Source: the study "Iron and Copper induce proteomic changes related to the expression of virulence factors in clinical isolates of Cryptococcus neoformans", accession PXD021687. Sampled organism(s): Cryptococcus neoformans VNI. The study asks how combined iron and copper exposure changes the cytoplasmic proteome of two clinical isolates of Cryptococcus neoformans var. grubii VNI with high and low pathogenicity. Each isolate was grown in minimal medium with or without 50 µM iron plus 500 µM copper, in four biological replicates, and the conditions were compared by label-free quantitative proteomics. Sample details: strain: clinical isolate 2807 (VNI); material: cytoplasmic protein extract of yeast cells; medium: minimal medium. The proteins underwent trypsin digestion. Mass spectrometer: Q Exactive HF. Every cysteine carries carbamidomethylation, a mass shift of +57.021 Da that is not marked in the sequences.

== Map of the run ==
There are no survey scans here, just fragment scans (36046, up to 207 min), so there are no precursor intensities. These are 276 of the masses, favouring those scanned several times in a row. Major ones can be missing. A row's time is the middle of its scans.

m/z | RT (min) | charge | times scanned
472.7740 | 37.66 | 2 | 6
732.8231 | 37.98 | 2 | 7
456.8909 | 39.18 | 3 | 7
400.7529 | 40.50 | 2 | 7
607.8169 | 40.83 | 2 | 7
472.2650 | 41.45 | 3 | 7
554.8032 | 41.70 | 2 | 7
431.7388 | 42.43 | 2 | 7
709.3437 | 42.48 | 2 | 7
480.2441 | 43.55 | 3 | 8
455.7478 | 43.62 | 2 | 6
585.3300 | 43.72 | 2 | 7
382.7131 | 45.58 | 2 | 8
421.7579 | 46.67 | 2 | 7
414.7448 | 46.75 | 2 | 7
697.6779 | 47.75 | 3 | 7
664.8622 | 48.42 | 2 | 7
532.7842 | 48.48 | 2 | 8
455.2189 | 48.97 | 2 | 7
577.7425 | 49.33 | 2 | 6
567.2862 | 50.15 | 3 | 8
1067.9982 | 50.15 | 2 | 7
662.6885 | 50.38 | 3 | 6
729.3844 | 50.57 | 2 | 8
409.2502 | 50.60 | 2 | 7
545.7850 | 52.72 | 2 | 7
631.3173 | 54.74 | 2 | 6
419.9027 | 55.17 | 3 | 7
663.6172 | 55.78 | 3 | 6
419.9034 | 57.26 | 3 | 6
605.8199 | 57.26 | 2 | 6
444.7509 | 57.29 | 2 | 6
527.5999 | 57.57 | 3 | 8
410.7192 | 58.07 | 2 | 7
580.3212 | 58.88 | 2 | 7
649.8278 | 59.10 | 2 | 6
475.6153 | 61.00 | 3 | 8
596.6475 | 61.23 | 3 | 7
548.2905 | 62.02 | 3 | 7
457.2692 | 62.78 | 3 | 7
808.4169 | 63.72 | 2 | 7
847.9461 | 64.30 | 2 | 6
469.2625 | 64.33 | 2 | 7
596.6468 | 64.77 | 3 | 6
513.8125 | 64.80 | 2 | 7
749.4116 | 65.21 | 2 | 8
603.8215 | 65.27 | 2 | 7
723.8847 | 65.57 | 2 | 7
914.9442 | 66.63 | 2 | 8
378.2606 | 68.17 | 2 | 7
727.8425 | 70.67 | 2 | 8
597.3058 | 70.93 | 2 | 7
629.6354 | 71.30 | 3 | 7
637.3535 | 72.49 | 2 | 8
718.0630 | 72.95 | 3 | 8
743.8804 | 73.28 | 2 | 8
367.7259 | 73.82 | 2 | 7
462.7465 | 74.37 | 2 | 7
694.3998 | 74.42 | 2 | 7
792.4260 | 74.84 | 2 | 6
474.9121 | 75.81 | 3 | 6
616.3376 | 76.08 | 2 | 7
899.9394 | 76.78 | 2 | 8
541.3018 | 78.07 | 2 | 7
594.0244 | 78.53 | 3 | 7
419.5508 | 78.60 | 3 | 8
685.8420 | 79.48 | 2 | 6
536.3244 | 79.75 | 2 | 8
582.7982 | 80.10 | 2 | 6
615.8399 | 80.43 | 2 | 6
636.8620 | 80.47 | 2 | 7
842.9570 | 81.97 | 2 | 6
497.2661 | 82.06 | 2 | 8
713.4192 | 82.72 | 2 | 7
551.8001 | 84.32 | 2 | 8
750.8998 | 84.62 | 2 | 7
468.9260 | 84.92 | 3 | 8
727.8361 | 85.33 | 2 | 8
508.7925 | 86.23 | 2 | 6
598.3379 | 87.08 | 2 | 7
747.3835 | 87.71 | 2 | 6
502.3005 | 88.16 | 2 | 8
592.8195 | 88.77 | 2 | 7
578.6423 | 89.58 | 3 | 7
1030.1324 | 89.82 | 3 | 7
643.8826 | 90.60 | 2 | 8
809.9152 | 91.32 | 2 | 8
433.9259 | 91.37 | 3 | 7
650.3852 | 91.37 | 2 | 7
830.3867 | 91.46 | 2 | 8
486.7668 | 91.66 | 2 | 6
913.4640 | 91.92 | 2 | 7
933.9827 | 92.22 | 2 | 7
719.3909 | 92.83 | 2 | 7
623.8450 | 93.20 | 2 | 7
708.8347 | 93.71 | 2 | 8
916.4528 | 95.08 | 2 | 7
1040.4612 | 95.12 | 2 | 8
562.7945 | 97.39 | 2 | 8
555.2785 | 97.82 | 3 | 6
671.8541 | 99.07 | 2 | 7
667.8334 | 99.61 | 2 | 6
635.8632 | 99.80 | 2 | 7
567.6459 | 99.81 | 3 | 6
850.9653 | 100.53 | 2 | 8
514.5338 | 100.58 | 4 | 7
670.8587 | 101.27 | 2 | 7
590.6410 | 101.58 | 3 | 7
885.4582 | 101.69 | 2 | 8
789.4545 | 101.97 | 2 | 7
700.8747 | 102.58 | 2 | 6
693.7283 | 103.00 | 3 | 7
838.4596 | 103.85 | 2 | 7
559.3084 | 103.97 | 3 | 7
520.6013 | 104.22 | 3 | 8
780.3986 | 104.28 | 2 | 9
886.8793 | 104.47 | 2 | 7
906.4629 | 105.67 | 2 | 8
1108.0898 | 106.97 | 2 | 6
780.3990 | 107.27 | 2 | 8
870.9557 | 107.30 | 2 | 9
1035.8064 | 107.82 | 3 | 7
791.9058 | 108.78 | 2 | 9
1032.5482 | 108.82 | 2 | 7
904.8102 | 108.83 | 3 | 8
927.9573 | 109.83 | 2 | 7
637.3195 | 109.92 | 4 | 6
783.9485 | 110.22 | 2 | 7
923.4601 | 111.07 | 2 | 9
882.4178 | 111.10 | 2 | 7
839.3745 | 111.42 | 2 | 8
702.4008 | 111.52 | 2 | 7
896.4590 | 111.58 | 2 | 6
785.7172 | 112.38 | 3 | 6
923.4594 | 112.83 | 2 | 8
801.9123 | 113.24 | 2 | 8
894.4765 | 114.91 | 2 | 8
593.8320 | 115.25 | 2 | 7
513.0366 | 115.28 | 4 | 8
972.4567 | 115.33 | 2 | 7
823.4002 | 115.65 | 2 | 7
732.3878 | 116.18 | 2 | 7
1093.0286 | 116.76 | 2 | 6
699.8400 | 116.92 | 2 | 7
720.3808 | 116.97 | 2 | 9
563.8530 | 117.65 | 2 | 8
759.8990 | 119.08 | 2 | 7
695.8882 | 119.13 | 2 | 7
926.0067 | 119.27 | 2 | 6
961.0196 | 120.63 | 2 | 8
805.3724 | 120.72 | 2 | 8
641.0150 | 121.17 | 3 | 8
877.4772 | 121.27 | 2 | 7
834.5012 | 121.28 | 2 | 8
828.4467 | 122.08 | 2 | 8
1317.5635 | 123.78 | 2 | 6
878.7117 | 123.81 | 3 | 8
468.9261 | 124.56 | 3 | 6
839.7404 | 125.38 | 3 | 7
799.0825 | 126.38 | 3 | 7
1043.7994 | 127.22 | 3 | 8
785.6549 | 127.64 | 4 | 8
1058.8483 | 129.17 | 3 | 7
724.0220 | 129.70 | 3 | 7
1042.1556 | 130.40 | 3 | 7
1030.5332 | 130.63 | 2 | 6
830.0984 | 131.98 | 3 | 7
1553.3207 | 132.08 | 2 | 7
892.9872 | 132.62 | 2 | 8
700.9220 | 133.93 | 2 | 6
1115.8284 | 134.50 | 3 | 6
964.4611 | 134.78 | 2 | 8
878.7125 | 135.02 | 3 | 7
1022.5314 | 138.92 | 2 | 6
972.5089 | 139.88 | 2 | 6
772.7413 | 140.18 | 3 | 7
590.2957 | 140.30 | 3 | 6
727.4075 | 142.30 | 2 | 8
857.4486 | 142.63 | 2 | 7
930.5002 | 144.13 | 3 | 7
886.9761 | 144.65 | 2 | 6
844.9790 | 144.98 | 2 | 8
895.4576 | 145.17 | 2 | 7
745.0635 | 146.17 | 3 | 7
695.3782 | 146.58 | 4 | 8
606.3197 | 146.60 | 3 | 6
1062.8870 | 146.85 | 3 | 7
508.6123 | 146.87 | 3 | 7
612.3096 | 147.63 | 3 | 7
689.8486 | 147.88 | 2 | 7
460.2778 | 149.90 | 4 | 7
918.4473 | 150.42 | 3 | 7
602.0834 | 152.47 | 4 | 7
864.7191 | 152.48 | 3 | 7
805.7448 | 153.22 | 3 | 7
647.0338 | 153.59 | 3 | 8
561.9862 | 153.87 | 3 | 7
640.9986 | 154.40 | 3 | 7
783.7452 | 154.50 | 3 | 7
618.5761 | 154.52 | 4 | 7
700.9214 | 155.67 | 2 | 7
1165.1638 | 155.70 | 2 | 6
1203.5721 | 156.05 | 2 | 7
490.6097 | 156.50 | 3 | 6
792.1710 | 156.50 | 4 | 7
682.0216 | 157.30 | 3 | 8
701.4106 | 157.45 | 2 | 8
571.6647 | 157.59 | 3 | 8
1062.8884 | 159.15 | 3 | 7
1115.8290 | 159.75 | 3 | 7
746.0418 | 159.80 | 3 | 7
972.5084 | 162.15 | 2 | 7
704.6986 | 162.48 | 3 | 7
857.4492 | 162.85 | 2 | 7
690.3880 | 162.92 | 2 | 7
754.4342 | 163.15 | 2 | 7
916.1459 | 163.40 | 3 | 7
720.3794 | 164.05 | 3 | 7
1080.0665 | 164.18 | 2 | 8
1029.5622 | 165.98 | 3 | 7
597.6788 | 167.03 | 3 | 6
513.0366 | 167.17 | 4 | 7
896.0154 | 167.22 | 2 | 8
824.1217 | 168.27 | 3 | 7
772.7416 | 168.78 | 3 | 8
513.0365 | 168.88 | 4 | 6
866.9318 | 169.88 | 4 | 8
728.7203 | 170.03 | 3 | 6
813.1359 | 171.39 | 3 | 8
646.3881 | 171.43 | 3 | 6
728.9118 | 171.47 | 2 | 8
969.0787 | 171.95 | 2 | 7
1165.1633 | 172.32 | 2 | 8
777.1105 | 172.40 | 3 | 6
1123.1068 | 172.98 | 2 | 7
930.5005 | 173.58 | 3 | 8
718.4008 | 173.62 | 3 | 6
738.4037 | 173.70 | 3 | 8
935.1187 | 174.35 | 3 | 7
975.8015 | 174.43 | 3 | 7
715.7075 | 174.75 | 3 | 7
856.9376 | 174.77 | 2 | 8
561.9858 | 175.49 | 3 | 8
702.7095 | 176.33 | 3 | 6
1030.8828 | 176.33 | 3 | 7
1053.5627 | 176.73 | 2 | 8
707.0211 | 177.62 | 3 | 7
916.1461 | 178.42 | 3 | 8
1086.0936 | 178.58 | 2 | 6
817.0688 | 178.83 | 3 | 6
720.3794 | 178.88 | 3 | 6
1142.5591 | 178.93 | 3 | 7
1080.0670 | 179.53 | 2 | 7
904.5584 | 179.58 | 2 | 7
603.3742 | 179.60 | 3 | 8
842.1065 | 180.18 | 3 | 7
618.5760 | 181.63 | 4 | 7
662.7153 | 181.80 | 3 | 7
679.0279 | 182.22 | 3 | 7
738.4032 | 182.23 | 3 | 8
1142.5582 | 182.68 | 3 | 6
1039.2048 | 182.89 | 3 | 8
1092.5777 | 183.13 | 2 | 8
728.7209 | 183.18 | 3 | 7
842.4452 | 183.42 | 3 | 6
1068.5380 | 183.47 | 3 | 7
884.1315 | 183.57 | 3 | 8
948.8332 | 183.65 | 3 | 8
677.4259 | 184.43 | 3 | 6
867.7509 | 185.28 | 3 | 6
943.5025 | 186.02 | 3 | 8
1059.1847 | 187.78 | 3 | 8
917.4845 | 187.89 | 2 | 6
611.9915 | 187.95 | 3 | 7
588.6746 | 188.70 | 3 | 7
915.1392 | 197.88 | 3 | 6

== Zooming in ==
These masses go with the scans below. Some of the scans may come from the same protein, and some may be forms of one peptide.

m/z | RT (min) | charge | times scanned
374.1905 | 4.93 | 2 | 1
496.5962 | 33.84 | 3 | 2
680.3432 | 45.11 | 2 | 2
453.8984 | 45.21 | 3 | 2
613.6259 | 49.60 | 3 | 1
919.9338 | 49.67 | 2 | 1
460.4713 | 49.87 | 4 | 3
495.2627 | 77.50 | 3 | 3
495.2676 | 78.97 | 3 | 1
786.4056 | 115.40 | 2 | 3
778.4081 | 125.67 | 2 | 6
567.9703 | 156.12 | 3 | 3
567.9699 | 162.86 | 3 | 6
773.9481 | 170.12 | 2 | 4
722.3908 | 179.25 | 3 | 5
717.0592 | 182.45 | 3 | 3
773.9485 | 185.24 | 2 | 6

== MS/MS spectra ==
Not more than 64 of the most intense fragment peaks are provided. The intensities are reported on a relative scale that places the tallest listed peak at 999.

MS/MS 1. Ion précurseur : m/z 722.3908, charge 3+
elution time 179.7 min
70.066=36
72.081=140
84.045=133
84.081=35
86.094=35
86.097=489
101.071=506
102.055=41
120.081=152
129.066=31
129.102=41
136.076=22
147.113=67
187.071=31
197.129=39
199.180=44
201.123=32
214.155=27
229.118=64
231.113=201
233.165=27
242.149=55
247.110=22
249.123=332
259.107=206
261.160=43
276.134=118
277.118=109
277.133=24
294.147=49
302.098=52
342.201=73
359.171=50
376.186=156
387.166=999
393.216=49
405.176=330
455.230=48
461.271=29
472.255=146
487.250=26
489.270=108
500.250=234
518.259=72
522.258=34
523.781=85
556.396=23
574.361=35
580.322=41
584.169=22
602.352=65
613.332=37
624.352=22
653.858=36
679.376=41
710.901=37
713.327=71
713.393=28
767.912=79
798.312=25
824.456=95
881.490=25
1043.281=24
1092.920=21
Putative IDs:
1. EFQIIDLFLPALKDEVM(ox)K [0.99]
Protein: Small ribosomal subunit protein uS5 (CNAG_06605, J9VW40)
Ions assigned: 70.07 imm P; 72.08 imm V; 84.05 imm E-H2O; 84.08 imm K-NH3; 86.10 imm L/I; 101.07 imm Q; 102.06 a1; 120.08 imm F; 129.10 y1-H2O; 147.11 y1; 201.12 ID-CO internal; 214.16 QI-CO internal; 229.12 ID internal; 233.17 LF-CO internal; 242.15 QI internal; 247.11 VM(ox) internal; 249.12 a2; 259.11 b2-H2O; 261.16 LF internal; 276.13 FQ internal; 277.12 b2; 294.15 y2; 342.20 IID internal; 376.19 y3-NH3; 387.17 b3-H2O; 393.22 y3; 405.18 b3; 489.27 IDLF internal; 500.25 b4-H2O; 518.26 b4; 522.26 y4; 523.78 y9²⁺; 580.32 y10²⁺; 613.33 b5-H2O; 653.86 y11²⁺; 679.38 y17³⁺; 767.91 y13²⁺; 824.46 y14²⁺

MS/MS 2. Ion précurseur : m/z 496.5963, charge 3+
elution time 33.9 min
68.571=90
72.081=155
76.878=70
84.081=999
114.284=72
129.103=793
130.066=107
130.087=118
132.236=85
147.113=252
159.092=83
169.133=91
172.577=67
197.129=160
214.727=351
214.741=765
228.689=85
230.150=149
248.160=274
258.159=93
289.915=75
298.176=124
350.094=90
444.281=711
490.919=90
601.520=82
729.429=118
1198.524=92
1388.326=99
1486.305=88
Putative IDs:
1. KEEDKEWVPVTK [0.90]
Protein: Small ribosomal subunit protein uS5 (CNAG_06605, J9VW40)
Ions assigned: 72.08 imm V; 84.08 imm K-NH3; 129.10 y1-H2O; 130.09 y1-NH3; 147.11 y1; 159.09 imm W; 230.15 a2; 248.16 y2; 298.18 PVT internal; 444.28 y4; 490.92 prec-NH3³⁺; 729.43 y6

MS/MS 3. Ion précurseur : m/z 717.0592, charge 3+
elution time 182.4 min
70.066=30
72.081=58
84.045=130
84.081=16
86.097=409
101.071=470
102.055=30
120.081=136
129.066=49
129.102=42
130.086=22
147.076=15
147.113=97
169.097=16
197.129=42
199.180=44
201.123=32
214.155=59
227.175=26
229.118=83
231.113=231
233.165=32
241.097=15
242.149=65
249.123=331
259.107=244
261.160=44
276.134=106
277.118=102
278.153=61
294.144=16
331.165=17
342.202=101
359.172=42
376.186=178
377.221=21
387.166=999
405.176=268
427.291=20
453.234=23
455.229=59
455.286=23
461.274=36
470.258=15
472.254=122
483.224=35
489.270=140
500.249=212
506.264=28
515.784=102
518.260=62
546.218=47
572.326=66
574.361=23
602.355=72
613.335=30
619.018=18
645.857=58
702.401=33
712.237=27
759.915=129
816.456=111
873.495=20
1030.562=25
Against scan 1, this peptide measures about 15.99 Da lighter. The peaks in common include scan 1's b2, b3, b4 and y1. Shifted by that mass, divided by the ion's charge: that scan's y2 to 278.15, y3 to 377.22, y4 to 506.26, y9²⁺ to 515.78, y10²⁺ to 572.33.
Putative IDs:
1. EFQIIDLFLPALKDEVMK [0.99]
Protein: Small ribosomal subunit protein uS5 (CNAG_06605, J9VW40)
Ions assigned: 70.07 imm P; 72.08 imm V; 84.05 imm E-H2O; 84.08 imm K-NH3; 86.10 imm L/I; 101.07 imm Q; 102.06 a1; 120.08 imm F; 129.10 y1-H2O; 130.09 y1-NH3; 147.11 y1; 169.10 PA internal; 199.18 II-CO internal; 201.12 ID-CO internal; 214.16 QI-CO internal; 227.18 II internal; 229.12 ID internal; 233.17 LF-CO internal; 242.15 QI internal; 249.12 a2; 259.11 b2-H2O; 261.16 LF internal; 276.13 FQ internal; 277.12 b2; 278.15 y2; 342.20 IID internal; 376.19 DLF internal; 377.22 y3; 387.17 b3-H2O; 405.18 b3; 455.29 IIDL internal; 470.26 QIID internal; 489.27 IDLF internal; 500.25 b4-H2O; 506.26 y4; 515.78 y9²⁺; 518.26 b4; 572.33 y10²⁺; 613.34 b5-H2O; 645.86 y11²⁺; 702.40 y12²⁺; 759.92 y13²⁺; 816.46 y14²⁺; 1030.56 y9

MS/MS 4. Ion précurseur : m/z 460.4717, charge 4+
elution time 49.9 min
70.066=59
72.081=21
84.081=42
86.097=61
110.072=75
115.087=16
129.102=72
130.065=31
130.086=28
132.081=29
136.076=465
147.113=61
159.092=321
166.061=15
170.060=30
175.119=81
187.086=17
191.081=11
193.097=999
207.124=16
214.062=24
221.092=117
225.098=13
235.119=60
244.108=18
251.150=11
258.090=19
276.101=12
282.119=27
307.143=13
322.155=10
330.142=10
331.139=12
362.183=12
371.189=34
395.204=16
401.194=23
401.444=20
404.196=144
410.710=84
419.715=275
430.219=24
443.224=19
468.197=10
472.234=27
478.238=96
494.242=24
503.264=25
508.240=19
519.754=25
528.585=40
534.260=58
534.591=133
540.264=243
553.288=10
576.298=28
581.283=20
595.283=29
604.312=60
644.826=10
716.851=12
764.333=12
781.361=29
Putative IDs:
1. GYWGSHIAEPHTVPCK [0.99]
Protein: Small ribosomal subunit protein uS5 (CNAG_06605, J9VW40)
Ions assigned: 70.07 imm P; 72.08 imm V; 84.08 imm K-NH3; 86.10 imm L/I; 110.07 imm H; 129.10 y1-H2O; 130.09 y1-NH3; 136.08 imm Y; 147.11 y1; 159.09 imm W; 193.10 a2; 207.12 PH-CO internal; 221.09 b2; 225.10 SH internal; 235.12 PH internal; 244.11 WG internal; 251.15 HI internal; 258.09 PC internal; 282.12 GSH internal; 307.14 y2; 331.14 WGS internal; 362.18 y6-H2O²⁺; 371.19 y6²⁺; 395.20 GSHI internal; 404.20 y3; 410.71 y7-H2O²⁺; 419.72 y7²⁺; 430.22 y11³⁺; 468.20 WGSH internal; 478.24 y13³⁺; 503.26 y4; 519.75 y9²⁺; 540.26 y14³⁺; 576.30 y10²⁺; 604.31 y5; 644.83 y11²⁺; 716.85 y13²⁺

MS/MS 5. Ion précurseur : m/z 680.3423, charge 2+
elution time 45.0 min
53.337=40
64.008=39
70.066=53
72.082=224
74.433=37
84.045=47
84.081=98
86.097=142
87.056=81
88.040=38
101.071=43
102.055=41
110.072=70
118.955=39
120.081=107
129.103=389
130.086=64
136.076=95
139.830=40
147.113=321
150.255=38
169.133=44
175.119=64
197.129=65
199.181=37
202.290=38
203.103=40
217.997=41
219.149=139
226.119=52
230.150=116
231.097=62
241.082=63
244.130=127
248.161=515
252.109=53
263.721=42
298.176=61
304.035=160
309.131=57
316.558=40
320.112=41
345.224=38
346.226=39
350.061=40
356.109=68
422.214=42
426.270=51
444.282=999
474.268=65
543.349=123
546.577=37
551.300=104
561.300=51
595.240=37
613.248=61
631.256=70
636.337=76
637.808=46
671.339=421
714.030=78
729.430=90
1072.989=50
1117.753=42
Compared with scan 2, the neutral mass is about 128.10 Da lighter. The peaks in common include scan 2's y1, y2, y4 and y6.
Putative IDs:
1. EEDKEWVPVTK [0.99]
Protein: Small ribosomal subunit protein uS5 (CNAG_06605, J9VW40)
Ions assigned: 70.07 imm P; 72.08 imm V; 84.05 imm E-H2O; 84.08 imm K-NH3; 88.04 imm D; 102.06 a1; 129.10 y1-H2O; 130.09 y1-NH3; 147.11 y1; 169.13 VP-CO internal; 197.13 VP internal; 230.15 y2-H2O; 231.10 a2; 241.08 b2-H2O; 244.13 DK internal; 248.16 y2; 298.18 PVT internal; 356.11 b3-H2O; 426.27 y4-H2O; 444.28 y4; 543.35 y5; 551.30 y9²⁺; 613.25 b5-H2O; 631.26 b5; 671.34 prec-H2O²⁺; 729.43 y6

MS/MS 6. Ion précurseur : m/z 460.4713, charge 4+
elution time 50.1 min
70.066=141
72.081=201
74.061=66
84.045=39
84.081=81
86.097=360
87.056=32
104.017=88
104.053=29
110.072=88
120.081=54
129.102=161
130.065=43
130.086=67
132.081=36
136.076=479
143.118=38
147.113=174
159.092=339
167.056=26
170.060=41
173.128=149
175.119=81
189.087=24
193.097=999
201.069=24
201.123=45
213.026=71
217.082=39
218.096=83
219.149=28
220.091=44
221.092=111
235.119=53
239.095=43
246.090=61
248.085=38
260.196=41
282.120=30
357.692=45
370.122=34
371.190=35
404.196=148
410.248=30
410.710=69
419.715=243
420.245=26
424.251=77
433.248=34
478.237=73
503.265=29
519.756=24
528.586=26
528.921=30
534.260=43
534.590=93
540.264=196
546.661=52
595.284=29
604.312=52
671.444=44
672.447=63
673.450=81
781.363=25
Same precursor as scan 4 and at about the same time. The peaks in common include scan 4's y3, y4, y5, y6²⁺, y7²⁺, y9²⁺, y13³⁺ and y14³⁺.
Putative IDs:
1. GYWGSHIAEPHTVPCK [0.99]
Protein: Small ribosomal subunit protein uS5 (CNAG_06605, J9VW40)
Ions assigned: 70.07 imm P; 72.08 imm V; 74.06 y1²⁺; 84.05 imm E-H2O; 84.08 imm K-NH3; 86.10 imm L/I; 110.07 imm H; 129.10 y1-H2O; 130.09 y1-NH3; 136.08 imm Y; 147.11 y1; 159.09 imm W; 173.13 TV-CO internal; 193.10 a2; 201.12 TV internal; 221.09 b2; 235.12 PH internal; 282.12 GSH internal; 371.19 y6²⁺; 404.20 y3; 410.71 y7-H2O²⁺; 419.72 y7²⁺; 478.24 y13³⁺; 503.27 y4; 519.76 y9²⁺; 540.26 y14³⁺; 604.31 y5

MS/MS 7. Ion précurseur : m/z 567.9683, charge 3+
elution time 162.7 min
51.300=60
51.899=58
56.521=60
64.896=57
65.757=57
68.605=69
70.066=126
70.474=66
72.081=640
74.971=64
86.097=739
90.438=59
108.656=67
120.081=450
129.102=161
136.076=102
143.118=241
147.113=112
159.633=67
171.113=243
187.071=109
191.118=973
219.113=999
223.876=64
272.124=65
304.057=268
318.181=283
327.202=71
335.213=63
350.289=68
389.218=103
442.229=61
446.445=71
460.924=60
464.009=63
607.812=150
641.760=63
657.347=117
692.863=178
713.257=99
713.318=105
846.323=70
Putative IDs:
1. AFVAVGDFDGHVGLGIK [0.90]
Protein: Small ribosomal subunit protein uS5 (CNAG_06605, J9VW40)
Ions assigned: 72.08 imm V; 86.10 imm L/I; 120.08 imm F; 129.10 y1-H2O; 143.12 VA-CO internal; 147.11 y1; 171.11 VA internal; 191.12 a2; 219.11 b2; 272.12 VGD internal; 318.18 b3; 327.20 VAVG internal; 389.22 b4; 607.81 y12²⁺; 657.35 y13²⁺; 692.86 y14²⁺

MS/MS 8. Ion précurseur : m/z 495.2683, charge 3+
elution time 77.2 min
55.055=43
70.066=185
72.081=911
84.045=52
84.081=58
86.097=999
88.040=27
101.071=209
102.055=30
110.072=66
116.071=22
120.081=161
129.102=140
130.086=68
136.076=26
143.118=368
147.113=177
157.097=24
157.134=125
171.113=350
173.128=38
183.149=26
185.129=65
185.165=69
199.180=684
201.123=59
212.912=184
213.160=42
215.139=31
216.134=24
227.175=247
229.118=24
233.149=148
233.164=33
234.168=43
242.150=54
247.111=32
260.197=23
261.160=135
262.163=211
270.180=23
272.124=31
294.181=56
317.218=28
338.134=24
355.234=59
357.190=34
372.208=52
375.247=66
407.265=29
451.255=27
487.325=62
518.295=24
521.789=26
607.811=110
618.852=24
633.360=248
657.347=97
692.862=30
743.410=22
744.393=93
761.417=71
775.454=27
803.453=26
Compared with scan 7, this peptide measures about 218.10 Da lighter. Recurring here: scan 7's y1, y12²⁺, y13²⁺ and y14²⁺. Moved by the same mass: scan 7's b4 to 171.11 (b2 here).
Putative IDs:
1. VAVGDFDGHVGLGIK [0.99]
Protein: Small ribosomal subunit protein uS5 (CNAG_06605, J9VW40)
Ions assigned: 72.08 imm V; 84.08 imm K-NH3; 86.10 imm L/I; 88.04 imm D; 110.07 imm H; 120.08 imm F; 129.10 y1-H2O; 130.09 y1-NH3; 143.12 a2; 147.11 y1; 157.10 VG internal; 171.11 b2; 260.20 y2; 270.18 b3; 272.12 VGD internal; 317.22 y3; 487.33 y5; 521.79 y10²⁺; 607.81 y12²⁺; 657.35 y13²⁺; 692.86 y14²⁺

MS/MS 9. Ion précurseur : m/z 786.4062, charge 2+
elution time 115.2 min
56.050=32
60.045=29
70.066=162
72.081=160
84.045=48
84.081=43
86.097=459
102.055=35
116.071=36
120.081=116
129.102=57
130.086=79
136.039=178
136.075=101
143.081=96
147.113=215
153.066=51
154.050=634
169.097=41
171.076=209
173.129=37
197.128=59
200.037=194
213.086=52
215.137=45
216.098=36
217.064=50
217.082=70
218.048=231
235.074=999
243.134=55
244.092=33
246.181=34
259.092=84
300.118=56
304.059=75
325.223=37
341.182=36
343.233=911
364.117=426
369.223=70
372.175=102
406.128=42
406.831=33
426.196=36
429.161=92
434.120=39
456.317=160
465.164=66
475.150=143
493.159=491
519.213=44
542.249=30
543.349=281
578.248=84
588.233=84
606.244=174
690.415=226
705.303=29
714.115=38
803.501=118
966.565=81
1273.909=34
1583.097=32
Putative IDs:
1. SM(ox)EEIYLFSLPVK [0.99]
Protein: Small ribosomal subunit protein uS5 (CNAG_06605, J9VW40)
Ions assigned: 60.05 a1; 70.07 imm P; 72.08 imm V; 84.05 imm E-H2O; 84.08 imm K-NH3; 86.10 imm L/I; 102.06 imm E; 120.08 imm F; 129.10 y1-H2O; 130.09 y1-NH3; 136.08 imm Y; 147.11 y1; 171.08 b2-CH4SO; 197.13 PV internal; 215.14 EI-CO internal; 217.06 b2-H2O; 235.07 b2; 243.13 EI internal; 246.18 y2; 259.09 EE internal; 300.12 b3-CH4SO; 325.22 y3-H2O; 343.23 y3; 364.12 b3; 372.18 EEI internal; 406.13 M(ox)EE internal; 429.16 b4-CH4SO; 456.32 y4; 465.16 a4; 475.15 b4-H2O; 493.16 b4; 519.21 M(ox)EEI internal; 542.25 b5-CH4SO; 543.35 y5; 578.25 a5; 588.23 b5-H2O; 606.24 b5; 690.42 y6; 803.50 y7; 966.57 y8

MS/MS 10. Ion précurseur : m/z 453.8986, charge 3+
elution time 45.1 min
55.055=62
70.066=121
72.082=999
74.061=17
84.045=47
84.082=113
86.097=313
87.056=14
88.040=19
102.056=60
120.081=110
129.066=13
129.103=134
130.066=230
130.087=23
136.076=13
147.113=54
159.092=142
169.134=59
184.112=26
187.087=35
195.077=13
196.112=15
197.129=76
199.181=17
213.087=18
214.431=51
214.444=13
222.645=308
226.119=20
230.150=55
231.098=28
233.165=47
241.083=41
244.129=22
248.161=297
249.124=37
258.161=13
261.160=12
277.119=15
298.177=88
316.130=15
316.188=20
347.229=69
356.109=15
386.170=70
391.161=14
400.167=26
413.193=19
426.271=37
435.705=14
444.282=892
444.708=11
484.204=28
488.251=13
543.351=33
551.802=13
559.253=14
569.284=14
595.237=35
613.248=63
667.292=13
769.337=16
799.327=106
The same neutral mass as scan 5, in a different charge state and at about the same time. Shared peaks include scan 5's y1, y2, y4 and y5.
Putative IDs:
1. EEDKEWVPVTK [0.99]
Protein: Small ribosomal subunit protein uS5 (CNAG_06605, J9VW40)
Ions assigned: 70.07 imm P; 72.08 imm V; 74.06 y1²⁺; 84.05 imm E-H2O; 84.08 imm K-NH3; 88.04 imm D; 102.06 a1; 129.10 y1-H2O; 130.09 y1-NH3; 147.11 y1; 159.09 imm W; 169.13 VP-CO internal; 197.13 VP internal; 222.65 y4²⁺; 230.15 y2-H2O; 231.10 a2; 241.08 b2-H2O; 244.13 DK internal; 248.16 y2; 298.18 PVT internal; 316.13 b5²⁺; 347.23 y3; 356.11 b3-H2O; 400.17 b6-H2O²⁺; 426.27 y4-H2O; 444.28 y4; 484.20 b4-H2O; 543.35 y5; 559.25 DKEW internal; 613.25 b5-H2O; 799.33 b6-H2O

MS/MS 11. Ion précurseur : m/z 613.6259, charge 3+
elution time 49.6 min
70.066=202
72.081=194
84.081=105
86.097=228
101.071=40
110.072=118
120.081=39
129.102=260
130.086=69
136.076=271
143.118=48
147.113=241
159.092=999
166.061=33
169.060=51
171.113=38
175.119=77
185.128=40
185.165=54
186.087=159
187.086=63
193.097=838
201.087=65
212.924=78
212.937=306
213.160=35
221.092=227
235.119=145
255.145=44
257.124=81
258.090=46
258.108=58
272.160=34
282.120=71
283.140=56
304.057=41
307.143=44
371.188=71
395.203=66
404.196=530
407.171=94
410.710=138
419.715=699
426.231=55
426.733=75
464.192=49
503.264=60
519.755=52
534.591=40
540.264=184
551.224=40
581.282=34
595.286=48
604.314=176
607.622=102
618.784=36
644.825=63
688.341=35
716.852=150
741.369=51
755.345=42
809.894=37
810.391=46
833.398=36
Same neutral mass as scan 6, in a different charge state and at about the same time. The peaks in common include scan 6's y1, y3, y4, y5, y6²⁺, y7²⁺, y9²⁺ and y14³⁺.
Putative IDs:
1. GYWGSHIAEPHTVPCK [0.99]
Protein: Small ribosomal subunit protein uS5 (CNAG_06605, J9VW40)
Ions assigned: 70.07 imm P; 72.08 imm V; 84.08 imm K-NH3; 86.10 imm L/I; 110.07 imm H; 129.10 y1-H2O; 130.09 y1-NH3; 136.08 imm Y; 147.11 y1; 159.09 imm W; 185.13 IA internal; 193.10 a2; 201.09 AE internal; 221.09 b2; 235.12 PH internal; 258.09 PC internal; 282.12 GSH internal; 307.14 y2; 371.19 y6²⁺; 395.20 GSHI internal; 404.20 y3; 407.17 b3; 410.71 y7-H2O²⁺; 419.72 y7²⁺; 464.19 b4; 503.26 y4; 519.76 y9²⁺; 540.26 y14³⁺; 551.22 b5; 604.31 y5; 607.62 prec-H2O³⁺; 644.83 y11²⁺; 688.34 y12²⁺; 716.85 y13²⁺; 741.37 y6; 809.89 y14²⁺; 810.39 y14²⁺+i

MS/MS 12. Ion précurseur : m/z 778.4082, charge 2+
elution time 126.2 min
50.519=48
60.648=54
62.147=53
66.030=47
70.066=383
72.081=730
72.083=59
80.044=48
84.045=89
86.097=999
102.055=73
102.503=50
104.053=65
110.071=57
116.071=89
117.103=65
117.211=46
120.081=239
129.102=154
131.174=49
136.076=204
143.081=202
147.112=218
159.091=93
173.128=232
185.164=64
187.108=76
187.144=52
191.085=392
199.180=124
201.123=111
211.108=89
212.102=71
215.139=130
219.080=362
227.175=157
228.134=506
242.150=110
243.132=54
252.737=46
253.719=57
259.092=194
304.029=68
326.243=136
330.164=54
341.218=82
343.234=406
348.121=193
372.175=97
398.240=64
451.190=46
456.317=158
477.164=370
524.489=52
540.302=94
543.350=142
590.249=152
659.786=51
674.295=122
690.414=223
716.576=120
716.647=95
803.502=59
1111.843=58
Against scan 9, the neutral mass is about 16.00 Da lighter. Recurring here: scan 9's y1, y3, y4, y5, y6 and y7. Moved by the same mass: that scan's b2 to 219.08, b3 to 348.12, b4 to 477.16, b5 to 590.25.
Putative IDs:
1. SMEEIYLFSLPVK [0.99]
Protein: Small ribosomal subunit protein uS5 (CNAG_06605, J9VW40)
Ions assigned: 70.07 imm P; 72.08 imm V; 84.05 imm E-H2O; 86.10 imm L/I; 102.06 imm E; 104.05 imm M; 120.08 imm F; 129.10 y1-H2O; 136.08 imm Y; 147.11 y1; 173.13 SL-CO internal; 191.09 a2; 201.12 SL internal; 215.14 EI-CO internal; 219.08 b2; 243.13 EI internal; 259.09 EE internal; 343.23 y3; 348.12 b3; 372.18 EEI internal; 456.32 y4; 477.16 b4; 543.35 y5; 590.25 b5; 690.41 y6; 803.50 y7

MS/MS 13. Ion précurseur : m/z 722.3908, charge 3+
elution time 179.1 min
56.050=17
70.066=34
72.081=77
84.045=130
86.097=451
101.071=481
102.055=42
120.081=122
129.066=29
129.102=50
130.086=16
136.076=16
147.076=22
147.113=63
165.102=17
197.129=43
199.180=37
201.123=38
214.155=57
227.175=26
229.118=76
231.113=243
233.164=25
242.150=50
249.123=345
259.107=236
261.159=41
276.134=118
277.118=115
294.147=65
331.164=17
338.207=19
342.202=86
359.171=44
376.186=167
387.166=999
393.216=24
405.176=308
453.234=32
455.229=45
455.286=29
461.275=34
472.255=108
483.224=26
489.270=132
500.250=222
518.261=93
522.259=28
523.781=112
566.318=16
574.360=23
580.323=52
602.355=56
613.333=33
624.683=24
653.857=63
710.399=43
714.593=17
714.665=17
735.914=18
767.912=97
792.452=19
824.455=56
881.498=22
Same precursor as scan 1. Recurring here: that scan's y2, y3, y4, y9²⁺, y10²⁺, y11²⁺, y13²⁺ and y14²⁺.
Putative IDs:
1. EFQIIDLFLPALKDEVM(ox)K [0.99]
Protein: Small ribosomal subunit protein uS5 (CNAG_06605, J9VW40)
Ions assigned: 70.07 imm P; 72.08 imm V; 84.05 imm E-H2O; 86.10 imm L/I; 101.07 imm Q; 102.06 a1; 120.08 imm F; 129.10 y1-H2O; 130.09 y1-NH3; 147.11 y1; 199.18 II-CO internal; 201.12 ID-CO internal; 214.16 QI-CO internal; 227.18 II internal; 229.12 ID internal; 233.16 LF-CO internal; 242.15 QI internal; 249.12 a2; 259.11 b2-H2O; 261.16 LF internal; 276.13 FQ internal; 277.12 b2; 294.15 y2; 342.20 IID internal; 376.19 y3-NH3; 387.17 b3-H2O; 393.22 y3; 405.18 b3; 455.29 IIDL internal; 489.27 IDLF internal; 500.25 b4-H2O; 518.26 b4; 522.26 y4; 523.78 y9²⁺; 580.32 y10²⁺; 613.33 b5-H2O; 653.86 y11²⁺; 710.40 y12²⁺; 735.91 y13-CH4SO²⁺; 767.91 y13²⁺; 792.45 y14-CH4SO²⁺; 824.46 y14²⁺

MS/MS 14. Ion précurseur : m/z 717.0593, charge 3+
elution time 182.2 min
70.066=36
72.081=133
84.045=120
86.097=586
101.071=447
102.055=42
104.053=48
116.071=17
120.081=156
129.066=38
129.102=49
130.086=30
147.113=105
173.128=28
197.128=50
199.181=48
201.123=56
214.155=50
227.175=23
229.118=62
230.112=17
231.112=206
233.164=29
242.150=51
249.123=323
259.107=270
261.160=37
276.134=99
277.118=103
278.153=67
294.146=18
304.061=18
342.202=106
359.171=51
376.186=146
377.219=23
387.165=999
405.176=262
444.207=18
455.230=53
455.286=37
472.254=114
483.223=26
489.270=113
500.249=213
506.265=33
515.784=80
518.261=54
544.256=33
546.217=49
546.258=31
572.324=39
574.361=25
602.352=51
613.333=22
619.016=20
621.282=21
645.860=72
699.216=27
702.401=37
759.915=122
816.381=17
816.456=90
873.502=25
The same precursor as scan 3 and at about the same time. The peaks in common include that scan's y3, y4, y9²⁺, y10²⁺, y11²⁺, y12²⁺, y13²⁺ and y14²⁺.
Putative IDs:
1. EFQIIDLFLPALKDEVMK [0.99]
Protein: Small ribosomal subunit protein uS5 (CNAG_06605, J9VW40)
Ions assigned: 70.07 imm P; 72.08 imm V; 84.05 imm E-H2O; 86.10 imm L/I; 101.07 imm Q; 102.06 a1; 104.05 imm M; 120.08 imm F; 129.10 y1-H2O; 130.09 y1-NH3; 147.11 y1; 199.18 II-CO internal; 201.12 ID-CO internal; 214.16 QI-CO internal; 227.18 II internal; 229.12 ID internal; 233.16 LF-CO internal; 242.15 QI internal; 249.12 a2; 259.11 b2-H2O; 261.16 LF internal; 276.13 FQ internal; 277.12 b2; 278.15 y2; 342.20 IID internal; 376.19 DLF internal; 377.22 y3; 387.17 b3-H2O; 405.18 b3; 455.29 IIDL internal; 489.27 IDLF internal; 500.25 b4-H2O; 506.27 y4; 515.78 y9²⁺; 518.26 b4; 572.32 y10²⁺; 613.33 b5-H2O; 645.86 y11²⁺; 702.40 y12²⁺; 759.92 y13²⁺; 816.46 y14²⁺

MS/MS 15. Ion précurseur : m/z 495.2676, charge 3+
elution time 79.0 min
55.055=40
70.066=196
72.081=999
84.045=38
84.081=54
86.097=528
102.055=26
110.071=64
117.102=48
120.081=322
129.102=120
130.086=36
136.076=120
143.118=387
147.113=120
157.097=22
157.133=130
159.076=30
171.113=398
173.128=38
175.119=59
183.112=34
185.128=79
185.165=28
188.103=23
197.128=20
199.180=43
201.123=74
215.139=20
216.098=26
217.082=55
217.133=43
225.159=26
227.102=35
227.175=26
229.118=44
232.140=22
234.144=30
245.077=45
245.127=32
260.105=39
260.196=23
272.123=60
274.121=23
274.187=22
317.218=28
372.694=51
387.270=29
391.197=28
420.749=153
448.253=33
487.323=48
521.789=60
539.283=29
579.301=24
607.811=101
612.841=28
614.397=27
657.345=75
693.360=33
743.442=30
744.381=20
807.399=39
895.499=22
Same precursor as scan 8, but 2 min later. The peaks in common include scan 8's b2, y1, y2, y3, y5, y10²⁺, y12²⁺ and y13²⁺.
Putative IDs:
1. VAVGDFDGHVGLGIK [0.99]
Protein: Small ribosomal subunit protein uS5 (CNAG_06605, J9VW40)
Ions assigned: 72.08 imm V; 84.08 imm K-NH3; 86.10 imm L/I; 110.07 imm H; 120.08 imm F; 129.10 y1-H2O; 130.09 y1-NH3; 143.12 a2; 147.11 y1; 157.10 VG internal; 171.11 b2; 260.20 y2; 272.12 VGD internal; 317.22 y3; 448.25 y9²⁺; 487.32 y5; 521.79 y10²⁺; 579.30 y11²⁺; 607.81 y12²⁺; 657.35 y13²⁺; 895.50 y9

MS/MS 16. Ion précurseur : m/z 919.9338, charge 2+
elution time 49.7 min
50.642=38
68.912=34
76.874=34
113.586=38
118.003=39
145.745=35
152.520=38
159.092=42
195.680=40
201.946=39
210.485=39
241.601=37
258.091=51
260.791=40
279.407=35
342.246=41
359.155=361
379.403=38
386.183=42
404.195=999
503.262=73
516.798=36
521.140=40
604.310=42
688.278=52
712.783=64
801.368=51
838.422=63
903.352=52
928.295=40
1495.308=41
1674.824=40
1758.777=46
The same neutral mass as scan 11, at another charge and at about the same time. The peaks in common include scan 11's y3, y4 and y5.
Putative IDs:
1. GYWGSHIAEPHTVPCK [0.90]
Protein: Small ribosomal subunit protein uS5 (CNAG_06605, J9VW40)
Ions assigned: 159.09 imm W; 258.09 PC internal; 386.18 y3-H2O; 404.20 y3; 503.26 y4; 604.31 y5; 688.28 b6; 801.37 b7; 838.42 y7

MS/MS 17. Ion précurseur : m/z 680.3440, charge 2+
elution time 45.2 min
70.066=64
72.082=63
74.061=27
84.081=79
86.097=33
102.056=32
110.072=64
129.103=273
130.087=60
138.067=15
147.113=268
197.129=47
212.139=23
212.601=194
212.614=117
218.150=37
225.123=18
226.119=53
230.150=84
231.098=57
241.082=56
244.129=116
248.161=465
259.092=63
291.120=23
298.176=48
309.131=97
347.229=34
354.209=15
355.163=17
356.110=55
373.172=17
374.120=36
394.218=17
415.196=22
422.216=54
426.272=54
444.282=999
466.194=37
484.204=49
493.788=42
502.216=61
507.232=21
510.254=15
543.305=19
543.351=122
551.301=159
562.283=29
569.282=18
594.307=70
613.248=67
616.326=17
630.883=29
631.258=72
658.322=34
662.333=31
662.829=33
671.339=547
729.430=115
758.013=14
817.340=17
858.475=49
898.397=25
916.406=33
The same neutral mass as scan 10, in a different charge state and at about the same time. Shared peaks include scan 10's y1, y2, y3, y4 and y5.
Putative IDs:
1. EEDKEWVPVTK [0.99]
Protein: Small ribosomal subunit protein uS5 (CNAG_06605, J9VW40)
Ions assigned: 70.07 imm P; 72.08 imm V; 74.06 imm T; 84.08 imm K-NH3; 102.06 a1; 129.10 y1-H2O; 130.09 y1-NH3; 147.11 y1; 197.13 VP internal; 230.15 y2-H2O; 231.10 a2; 241.08 b2-H2O; 244.13 DK internal; 248.16 y2; 259.09 b2; 298.18 PVT internal; 347.23 y3; 355.16 EDK-H2O internal; 356.11 b3-H2O; 373.17 EDK internal; 374.12 b3; 415.20 EWV internal; 426.27 y4-H2O; 444.28 y4; 484.20 b4-H2O; 493.79 y8²⁺; 502.22 b4; 507.23 b8²⁺; 543.35 y5; 551.30 y9²⁺; 613.25 b5-H2O; 631.26 b5; 671.34 prec-H2O²⁺; 729.43 y6; 817.34 b6; 858.48 y7; 898.40 b7-H2O; 916.41 b7

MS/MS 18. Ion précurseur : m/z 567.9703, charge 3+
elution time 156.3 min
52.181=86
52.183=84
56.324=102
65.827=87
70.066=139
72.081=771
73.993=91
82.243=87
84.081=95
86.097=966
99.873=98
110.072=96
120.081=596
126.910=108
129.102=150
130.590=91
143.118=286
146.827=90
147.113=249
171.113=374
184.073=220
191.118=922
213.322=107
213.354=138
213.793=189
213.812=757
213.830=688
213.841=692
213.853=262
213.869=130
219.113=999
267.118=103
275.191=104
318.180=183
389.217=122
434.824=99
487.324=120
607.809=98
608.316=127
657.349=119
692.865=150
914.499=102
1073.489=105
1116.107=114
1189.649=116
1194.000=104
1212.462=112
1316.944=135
Same precursor as scan 7, but 6 min earlier. Shared peaks include scan 7's b2, b3, b4, y1, y12²⁺, y13²⁺ and y14²⁺.
Putative IDs:
1. AFVAVGDFDGHVGLGIK [0.90]
Protein: Small ribosomal subunit protein uS5 (CNAG_06605, J9VW40)
Ions assigned: 72.08 imm V; 84.08 imm K-NH3; 86.10 imm L/I; 110.07 imm H; 120.08 imm F; 129.10 y1-H2O; 143.12 VA-CO internal; 147.11 y1; 171.11 VA internal; 191.12 a2; 219.11 b2; 318.18 b3; 389.22 b4; 487.32 y5; 607.81 y12²⁺; 608.32 y12²⁺+i; 657.35 y13²⁺; 692.87 y14²⁺

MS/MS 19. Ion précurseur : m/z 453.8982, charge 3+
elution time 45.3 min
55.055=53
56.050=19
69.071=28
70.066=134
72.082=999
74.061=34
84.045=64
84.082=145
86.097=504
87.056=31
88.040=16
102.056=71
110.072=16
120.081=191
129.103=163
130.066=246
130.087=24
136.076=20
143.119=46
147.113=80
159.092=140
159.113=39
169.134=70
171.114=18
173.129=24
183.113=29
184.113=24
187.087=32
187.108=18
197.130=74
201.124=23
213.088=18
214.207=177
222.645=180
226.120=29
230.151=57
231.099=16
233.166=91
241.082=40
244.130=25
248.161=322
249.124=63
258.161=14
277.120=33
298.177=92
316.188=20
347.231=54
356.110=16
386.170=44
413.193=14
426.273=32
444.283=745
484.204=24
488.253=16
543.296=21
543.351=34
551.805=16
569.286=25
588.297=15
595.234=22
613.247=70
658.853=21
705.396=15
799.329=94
Same neutral mass as scan 17, in a different charge state and at about the same time. Recurring here: that scan's y1, y2, y3, y4 and y5.
Putative IDs:
1. EEDKEWVPVTK [0.99]
Protein: Small ribosomal subunit protein uS5 (CNAG_06605, J9VW40)
Ions assigned: 70.07 imm P; 72.08 imm V; 74.06 y1²⁺; 84.05 imm E-H2O; 84.08 imm K-NH3; 88.04 imm D; 102.06 a1; 129.10 y1-H2O; 130.09 y1-NH3; 147.11 y1; 159.09 imm W; 169.13 VP-CO internal; 173.13 VT-CO internal; 183.11 VT-H2O internal; 197.13 VP internal; 201.12 VT internal; 222.65 y4²⁺; 230.15 y2-H2O; 231.10 a2; 241.08 b2-H2O; 244.13 DK internal; 248.16 y2; 298.18 PVT internal; 347.23 y3; 356.11 b3-H2O; 426.27 y4-H2O; 444.28 y4; 484.20 b4-H2O; 543.30 KEWV internal; 543.35 y5; 613.25 b5-H2O; 799.33 b6-H2O

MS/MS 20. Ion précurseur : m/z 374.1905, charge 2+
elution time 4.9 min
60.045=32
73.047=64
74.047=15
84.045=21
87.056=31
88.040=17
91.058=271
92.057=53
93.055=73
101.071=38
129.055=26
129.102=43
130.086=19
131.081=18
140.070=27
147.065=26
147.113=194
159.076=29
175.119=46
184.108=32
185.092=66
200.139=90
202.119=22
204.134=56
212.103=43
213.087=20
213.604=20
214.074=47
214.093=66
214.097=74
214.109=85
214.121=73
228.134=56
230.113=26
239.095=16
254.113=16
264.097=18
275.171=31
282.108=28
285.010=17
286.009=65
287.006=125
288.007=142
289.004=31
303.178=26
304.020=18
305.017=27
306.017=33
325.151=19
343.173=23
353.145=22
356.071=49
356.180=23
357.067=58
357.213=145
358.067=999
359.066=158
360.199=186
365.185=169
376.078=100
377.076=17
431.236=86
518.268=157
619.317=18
Putative IDs:
1. QTSAGQR [0.99]
Protein: Small ribosomal subunit protein uS5 (CNAG_06605, J9VW40)
Ions assigned: 60.05 imm S; 84.05 imm Q-NH3; 101.07 a1; 175.12 y1; 202.12 a2; 212.10 b2-H2O; 213.09 b2-NH3; 230.11 b2; 303.18 y2; 343.17 y3-NH3; 360.20 y3; 365.19 prec-H2O²⁺; 431.24 y4; 518.27 y5; 619.32 y6

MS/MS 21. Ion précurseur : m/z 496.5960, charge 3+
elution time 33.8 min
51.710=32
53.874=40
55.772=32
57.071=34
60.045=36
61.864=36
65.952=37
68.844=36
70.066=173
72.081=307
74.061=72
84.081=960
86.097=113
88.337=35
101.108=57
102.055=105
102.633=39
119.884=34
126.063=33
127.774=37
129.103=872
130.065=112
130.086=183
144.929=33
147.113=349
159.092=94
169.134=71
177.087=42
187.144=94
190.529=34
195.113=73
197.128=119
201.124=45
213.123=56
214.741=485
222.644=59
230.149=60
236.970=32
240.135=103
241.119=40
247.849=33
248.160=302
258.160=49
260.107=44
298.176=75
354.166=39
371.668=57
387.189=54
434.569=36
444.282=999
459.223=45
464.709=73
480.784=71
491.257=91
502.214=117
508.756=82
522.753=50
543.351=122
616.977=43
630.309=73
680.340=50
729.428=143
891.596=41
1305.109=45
The same precursor as scan 2 and at about the same time. Shared peaks include scan 2's y1, y2, y4 and y6.
Putative IDs:
1. KEEDKEWVPVTK [0.99]
Protein: Small ribosomal subunit protein uS5 (CNAG_06605, J9VW40)
Ions assigned: 70.07 imm P; 72.08 imm V; 74.06 y1²⁺; 84.08 imm K-NH3; 101.11 a1; 102.06 imm E; 129.10 y1-H2O; 130.09 y1-NH3; 147.11 y1; 159.09 imm W; 169.13 VP-CO internal; 197.13 VP internal; 201.12 VT internal; 222.64 y4²⁺; 230.15 a2; 240.14 b2-H2O; 241.12 b2-NH3; 248.16 y2; 298.18 PVT internal; 371.67 b6-NH3²⁺; 387.19 b3; 444.28 y4; 464.71 b7-NH3²⁺; 502.21 b4; 522.75 b8²⁺; 543.35 y5; 630.31 b5; 680.34 y11²⁺; 729.43 y6

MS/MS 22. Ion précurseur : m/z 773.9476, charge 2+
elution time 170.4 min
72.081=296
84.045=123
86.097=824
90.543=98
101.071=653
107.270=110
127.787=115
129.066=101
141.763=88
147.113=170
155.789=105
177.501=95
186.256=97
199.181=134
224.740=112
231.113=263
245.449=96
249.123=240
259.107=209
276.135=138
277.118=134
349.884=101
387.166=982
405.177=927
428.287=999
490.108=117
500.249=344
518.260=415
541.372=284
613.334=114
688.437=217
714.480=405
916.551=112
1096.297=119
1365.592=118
Relative to scan 3, the neutral mass is about 602.28 Da lighter. Shared peaks include that scan's b2, b3, b4 and y1. Moved by the same mass: that scan's y9 to 428.29 (y4 here).
Putative IDs:
1. EFQIIDLFLPALK [0.99]
Protein: Small ribosomal subunit protein uS5 (CNAG_06605, J9VW40)
Ions assigned: 84.05 imm E-H2O; 86.10 imm L/I; 101.07 imm Q; 147.11 y1; 249.12 a2; 259.11 b2-H2O; 276.14 FQ internal; 277.12 b2; 387.17 b3-H2O; 405.18 b3; 428.29 y4; 500.25 b4-H2O; 518.26 b4; 541.37 y5; 613.33 b5-H2O; 688.44 y6; 916.55 y8

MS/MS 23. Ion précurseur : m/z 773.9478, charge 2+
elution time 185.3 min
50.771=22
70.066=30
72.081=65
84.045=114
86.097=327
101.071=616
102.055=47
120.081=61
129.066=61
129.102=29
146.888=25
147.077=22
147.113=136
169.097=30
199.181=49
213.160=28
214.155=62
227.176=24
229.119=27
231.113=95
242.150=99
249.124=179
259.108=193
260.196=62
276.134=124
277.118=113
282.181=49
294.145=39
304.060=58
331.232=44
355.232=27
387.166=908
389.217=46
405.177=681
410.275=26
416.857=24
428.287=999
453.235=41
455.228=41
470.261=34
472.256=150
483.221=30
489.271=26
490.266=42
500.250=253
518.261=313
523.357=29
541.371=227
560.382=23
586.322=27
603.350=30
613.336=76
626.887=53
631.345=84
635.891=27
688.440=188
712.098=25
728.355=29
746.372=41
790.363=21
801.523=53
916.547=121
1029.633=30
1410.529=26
Same precursor as scan 22, but 15 min later. Recurring here: scan 22's b2, b3, b4, y1, y4, y5, y6 and y8.
Putative IDs:
1. EFQIIDLFLPALK [0.99]
Protein: Small ribosomal subunit protein uS5 (CNAG_06605, J9VW40)
Ions assigned: 70.07 imm P; 84.05 imm E-H2O; 86.10 imm L/I; 101.07 imm Q; 102.06 a1; 120.08 imm F; 129.10 y1-H2O; 147.11 y1; 169.10 PA internal; 199.18 II-CO internal; 214.16 QI-CO internal; 227.18 II internal; 229.12 ID internal; 242.15 QI internal; 249.12 a2; 259.11 b2-H2O; 260.20 y2; 276.13 FQ internal; 277.12 b2; 282.18 LPA internal; 331.23 y3; 355.23 QII internal; 387.17 b3-H2O; 389.22 FQI internal; 405.18 b3; 410.28 y4-H2O; 428.29 y4; 470.26 QIID internal; 489.27 IDLF internal; 490.27 a4; 500.25 b4-H2O; 518.26 b4; 541.37 y5; 603.35 a5; 613.34 b5-H2O; 626.89 y11-H2O²⁺; 631.35 b5; 635.89 y11²⁺; 688.44 y6; 728.36 b6-H2O; 746.37 b6; 801.52 y7; 916.55 y8; 1029.63 y9

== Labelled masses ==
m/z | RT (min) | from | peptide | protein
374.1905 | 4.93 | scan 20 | QTSAGQR | Small ribosomal subunit protein uS5 (J9VW40)
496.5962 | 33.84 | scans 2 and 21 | KEEDKEWVPVTK | Small ribosomal subunit protein uS5 (J9VW40)
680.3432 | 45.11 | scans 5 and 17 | EEDKEWVPVTK | Small ribosomal subunit protein uS5 (J9VW40)
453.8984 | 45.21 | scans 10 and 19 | EEDKEWVPVTK | Small ribosomal subunit protein uS5 (J9VW40)
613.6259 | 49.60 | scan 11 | GYWGSHIAEPHTVPCK | Small ribosomal subunit protein uS5 (J9VW40)
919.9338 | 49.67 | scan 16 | GYWGSHIAEPHTVPCK | Small ribosomal subunit protein uS5 (J9VW40)
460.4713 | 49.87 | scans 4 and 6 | GYWGSHIAEPHTVPCK | Small ribosomal subunit protein uS5 (J9VW40)
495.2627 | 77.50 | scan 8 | VAVGDFDGHVGLGIK | Small ribosomal subunit protein uS5 (J9VW40)
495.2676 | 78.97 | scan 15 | VAVGDFDGHVGLGIK | Small ribosomal subunit protein uS5 (J9VW40)
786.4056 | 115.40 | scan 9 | SM(ox)EEIYLFSLPVK | Small ribosomal subunit protein uS5 (J9VW40)
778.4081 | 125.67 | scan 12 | SMEEIYLFSLPVK | Small ribosomal subunit protein uS5 (J9VW40)
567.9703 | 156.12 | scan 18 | AFVAVGDFDGHVGLGIK | Small ribosomal subunit protein uS5 (J9VW40)
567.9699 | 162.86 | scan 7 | AFVAVGDFDGHVGLGIK | Small ribosomal subunit protein uS5 (J9VW40)
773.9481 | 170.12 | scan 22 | EFQIIDLFLPALK | Small ribosomal subunit protein uS5 (J9VW40)
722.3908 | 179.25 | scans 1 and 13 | EFQIIDLFLPALKDEVM(ox)K | Small ribosomal subunit protein uS5 (J9VW40)
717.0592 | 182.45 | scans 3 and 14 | EFQIIDLFLPALKDEVMK | Small ribosomal subunit protein uS5 (J9VW40)
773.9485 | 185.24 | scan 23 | EFQIIDLFLPALK | Small ribosomal subunit protein uS5 (J9VW40)

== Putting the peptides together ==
- Scans 1, 2, 3, 4, 5, 6, 7, 8, 9, 10, 11, 12, 13, 14, 15, 16, 17, 18, 19, 20, 21, 22 and 23: 9 peptides of Small ribosomal subunit protein uS5 (CNAG_06605, J9VW40). These scans cover residues 28-39, 51-81, 88-94, 99-115 and 141-156 of its 256 residues.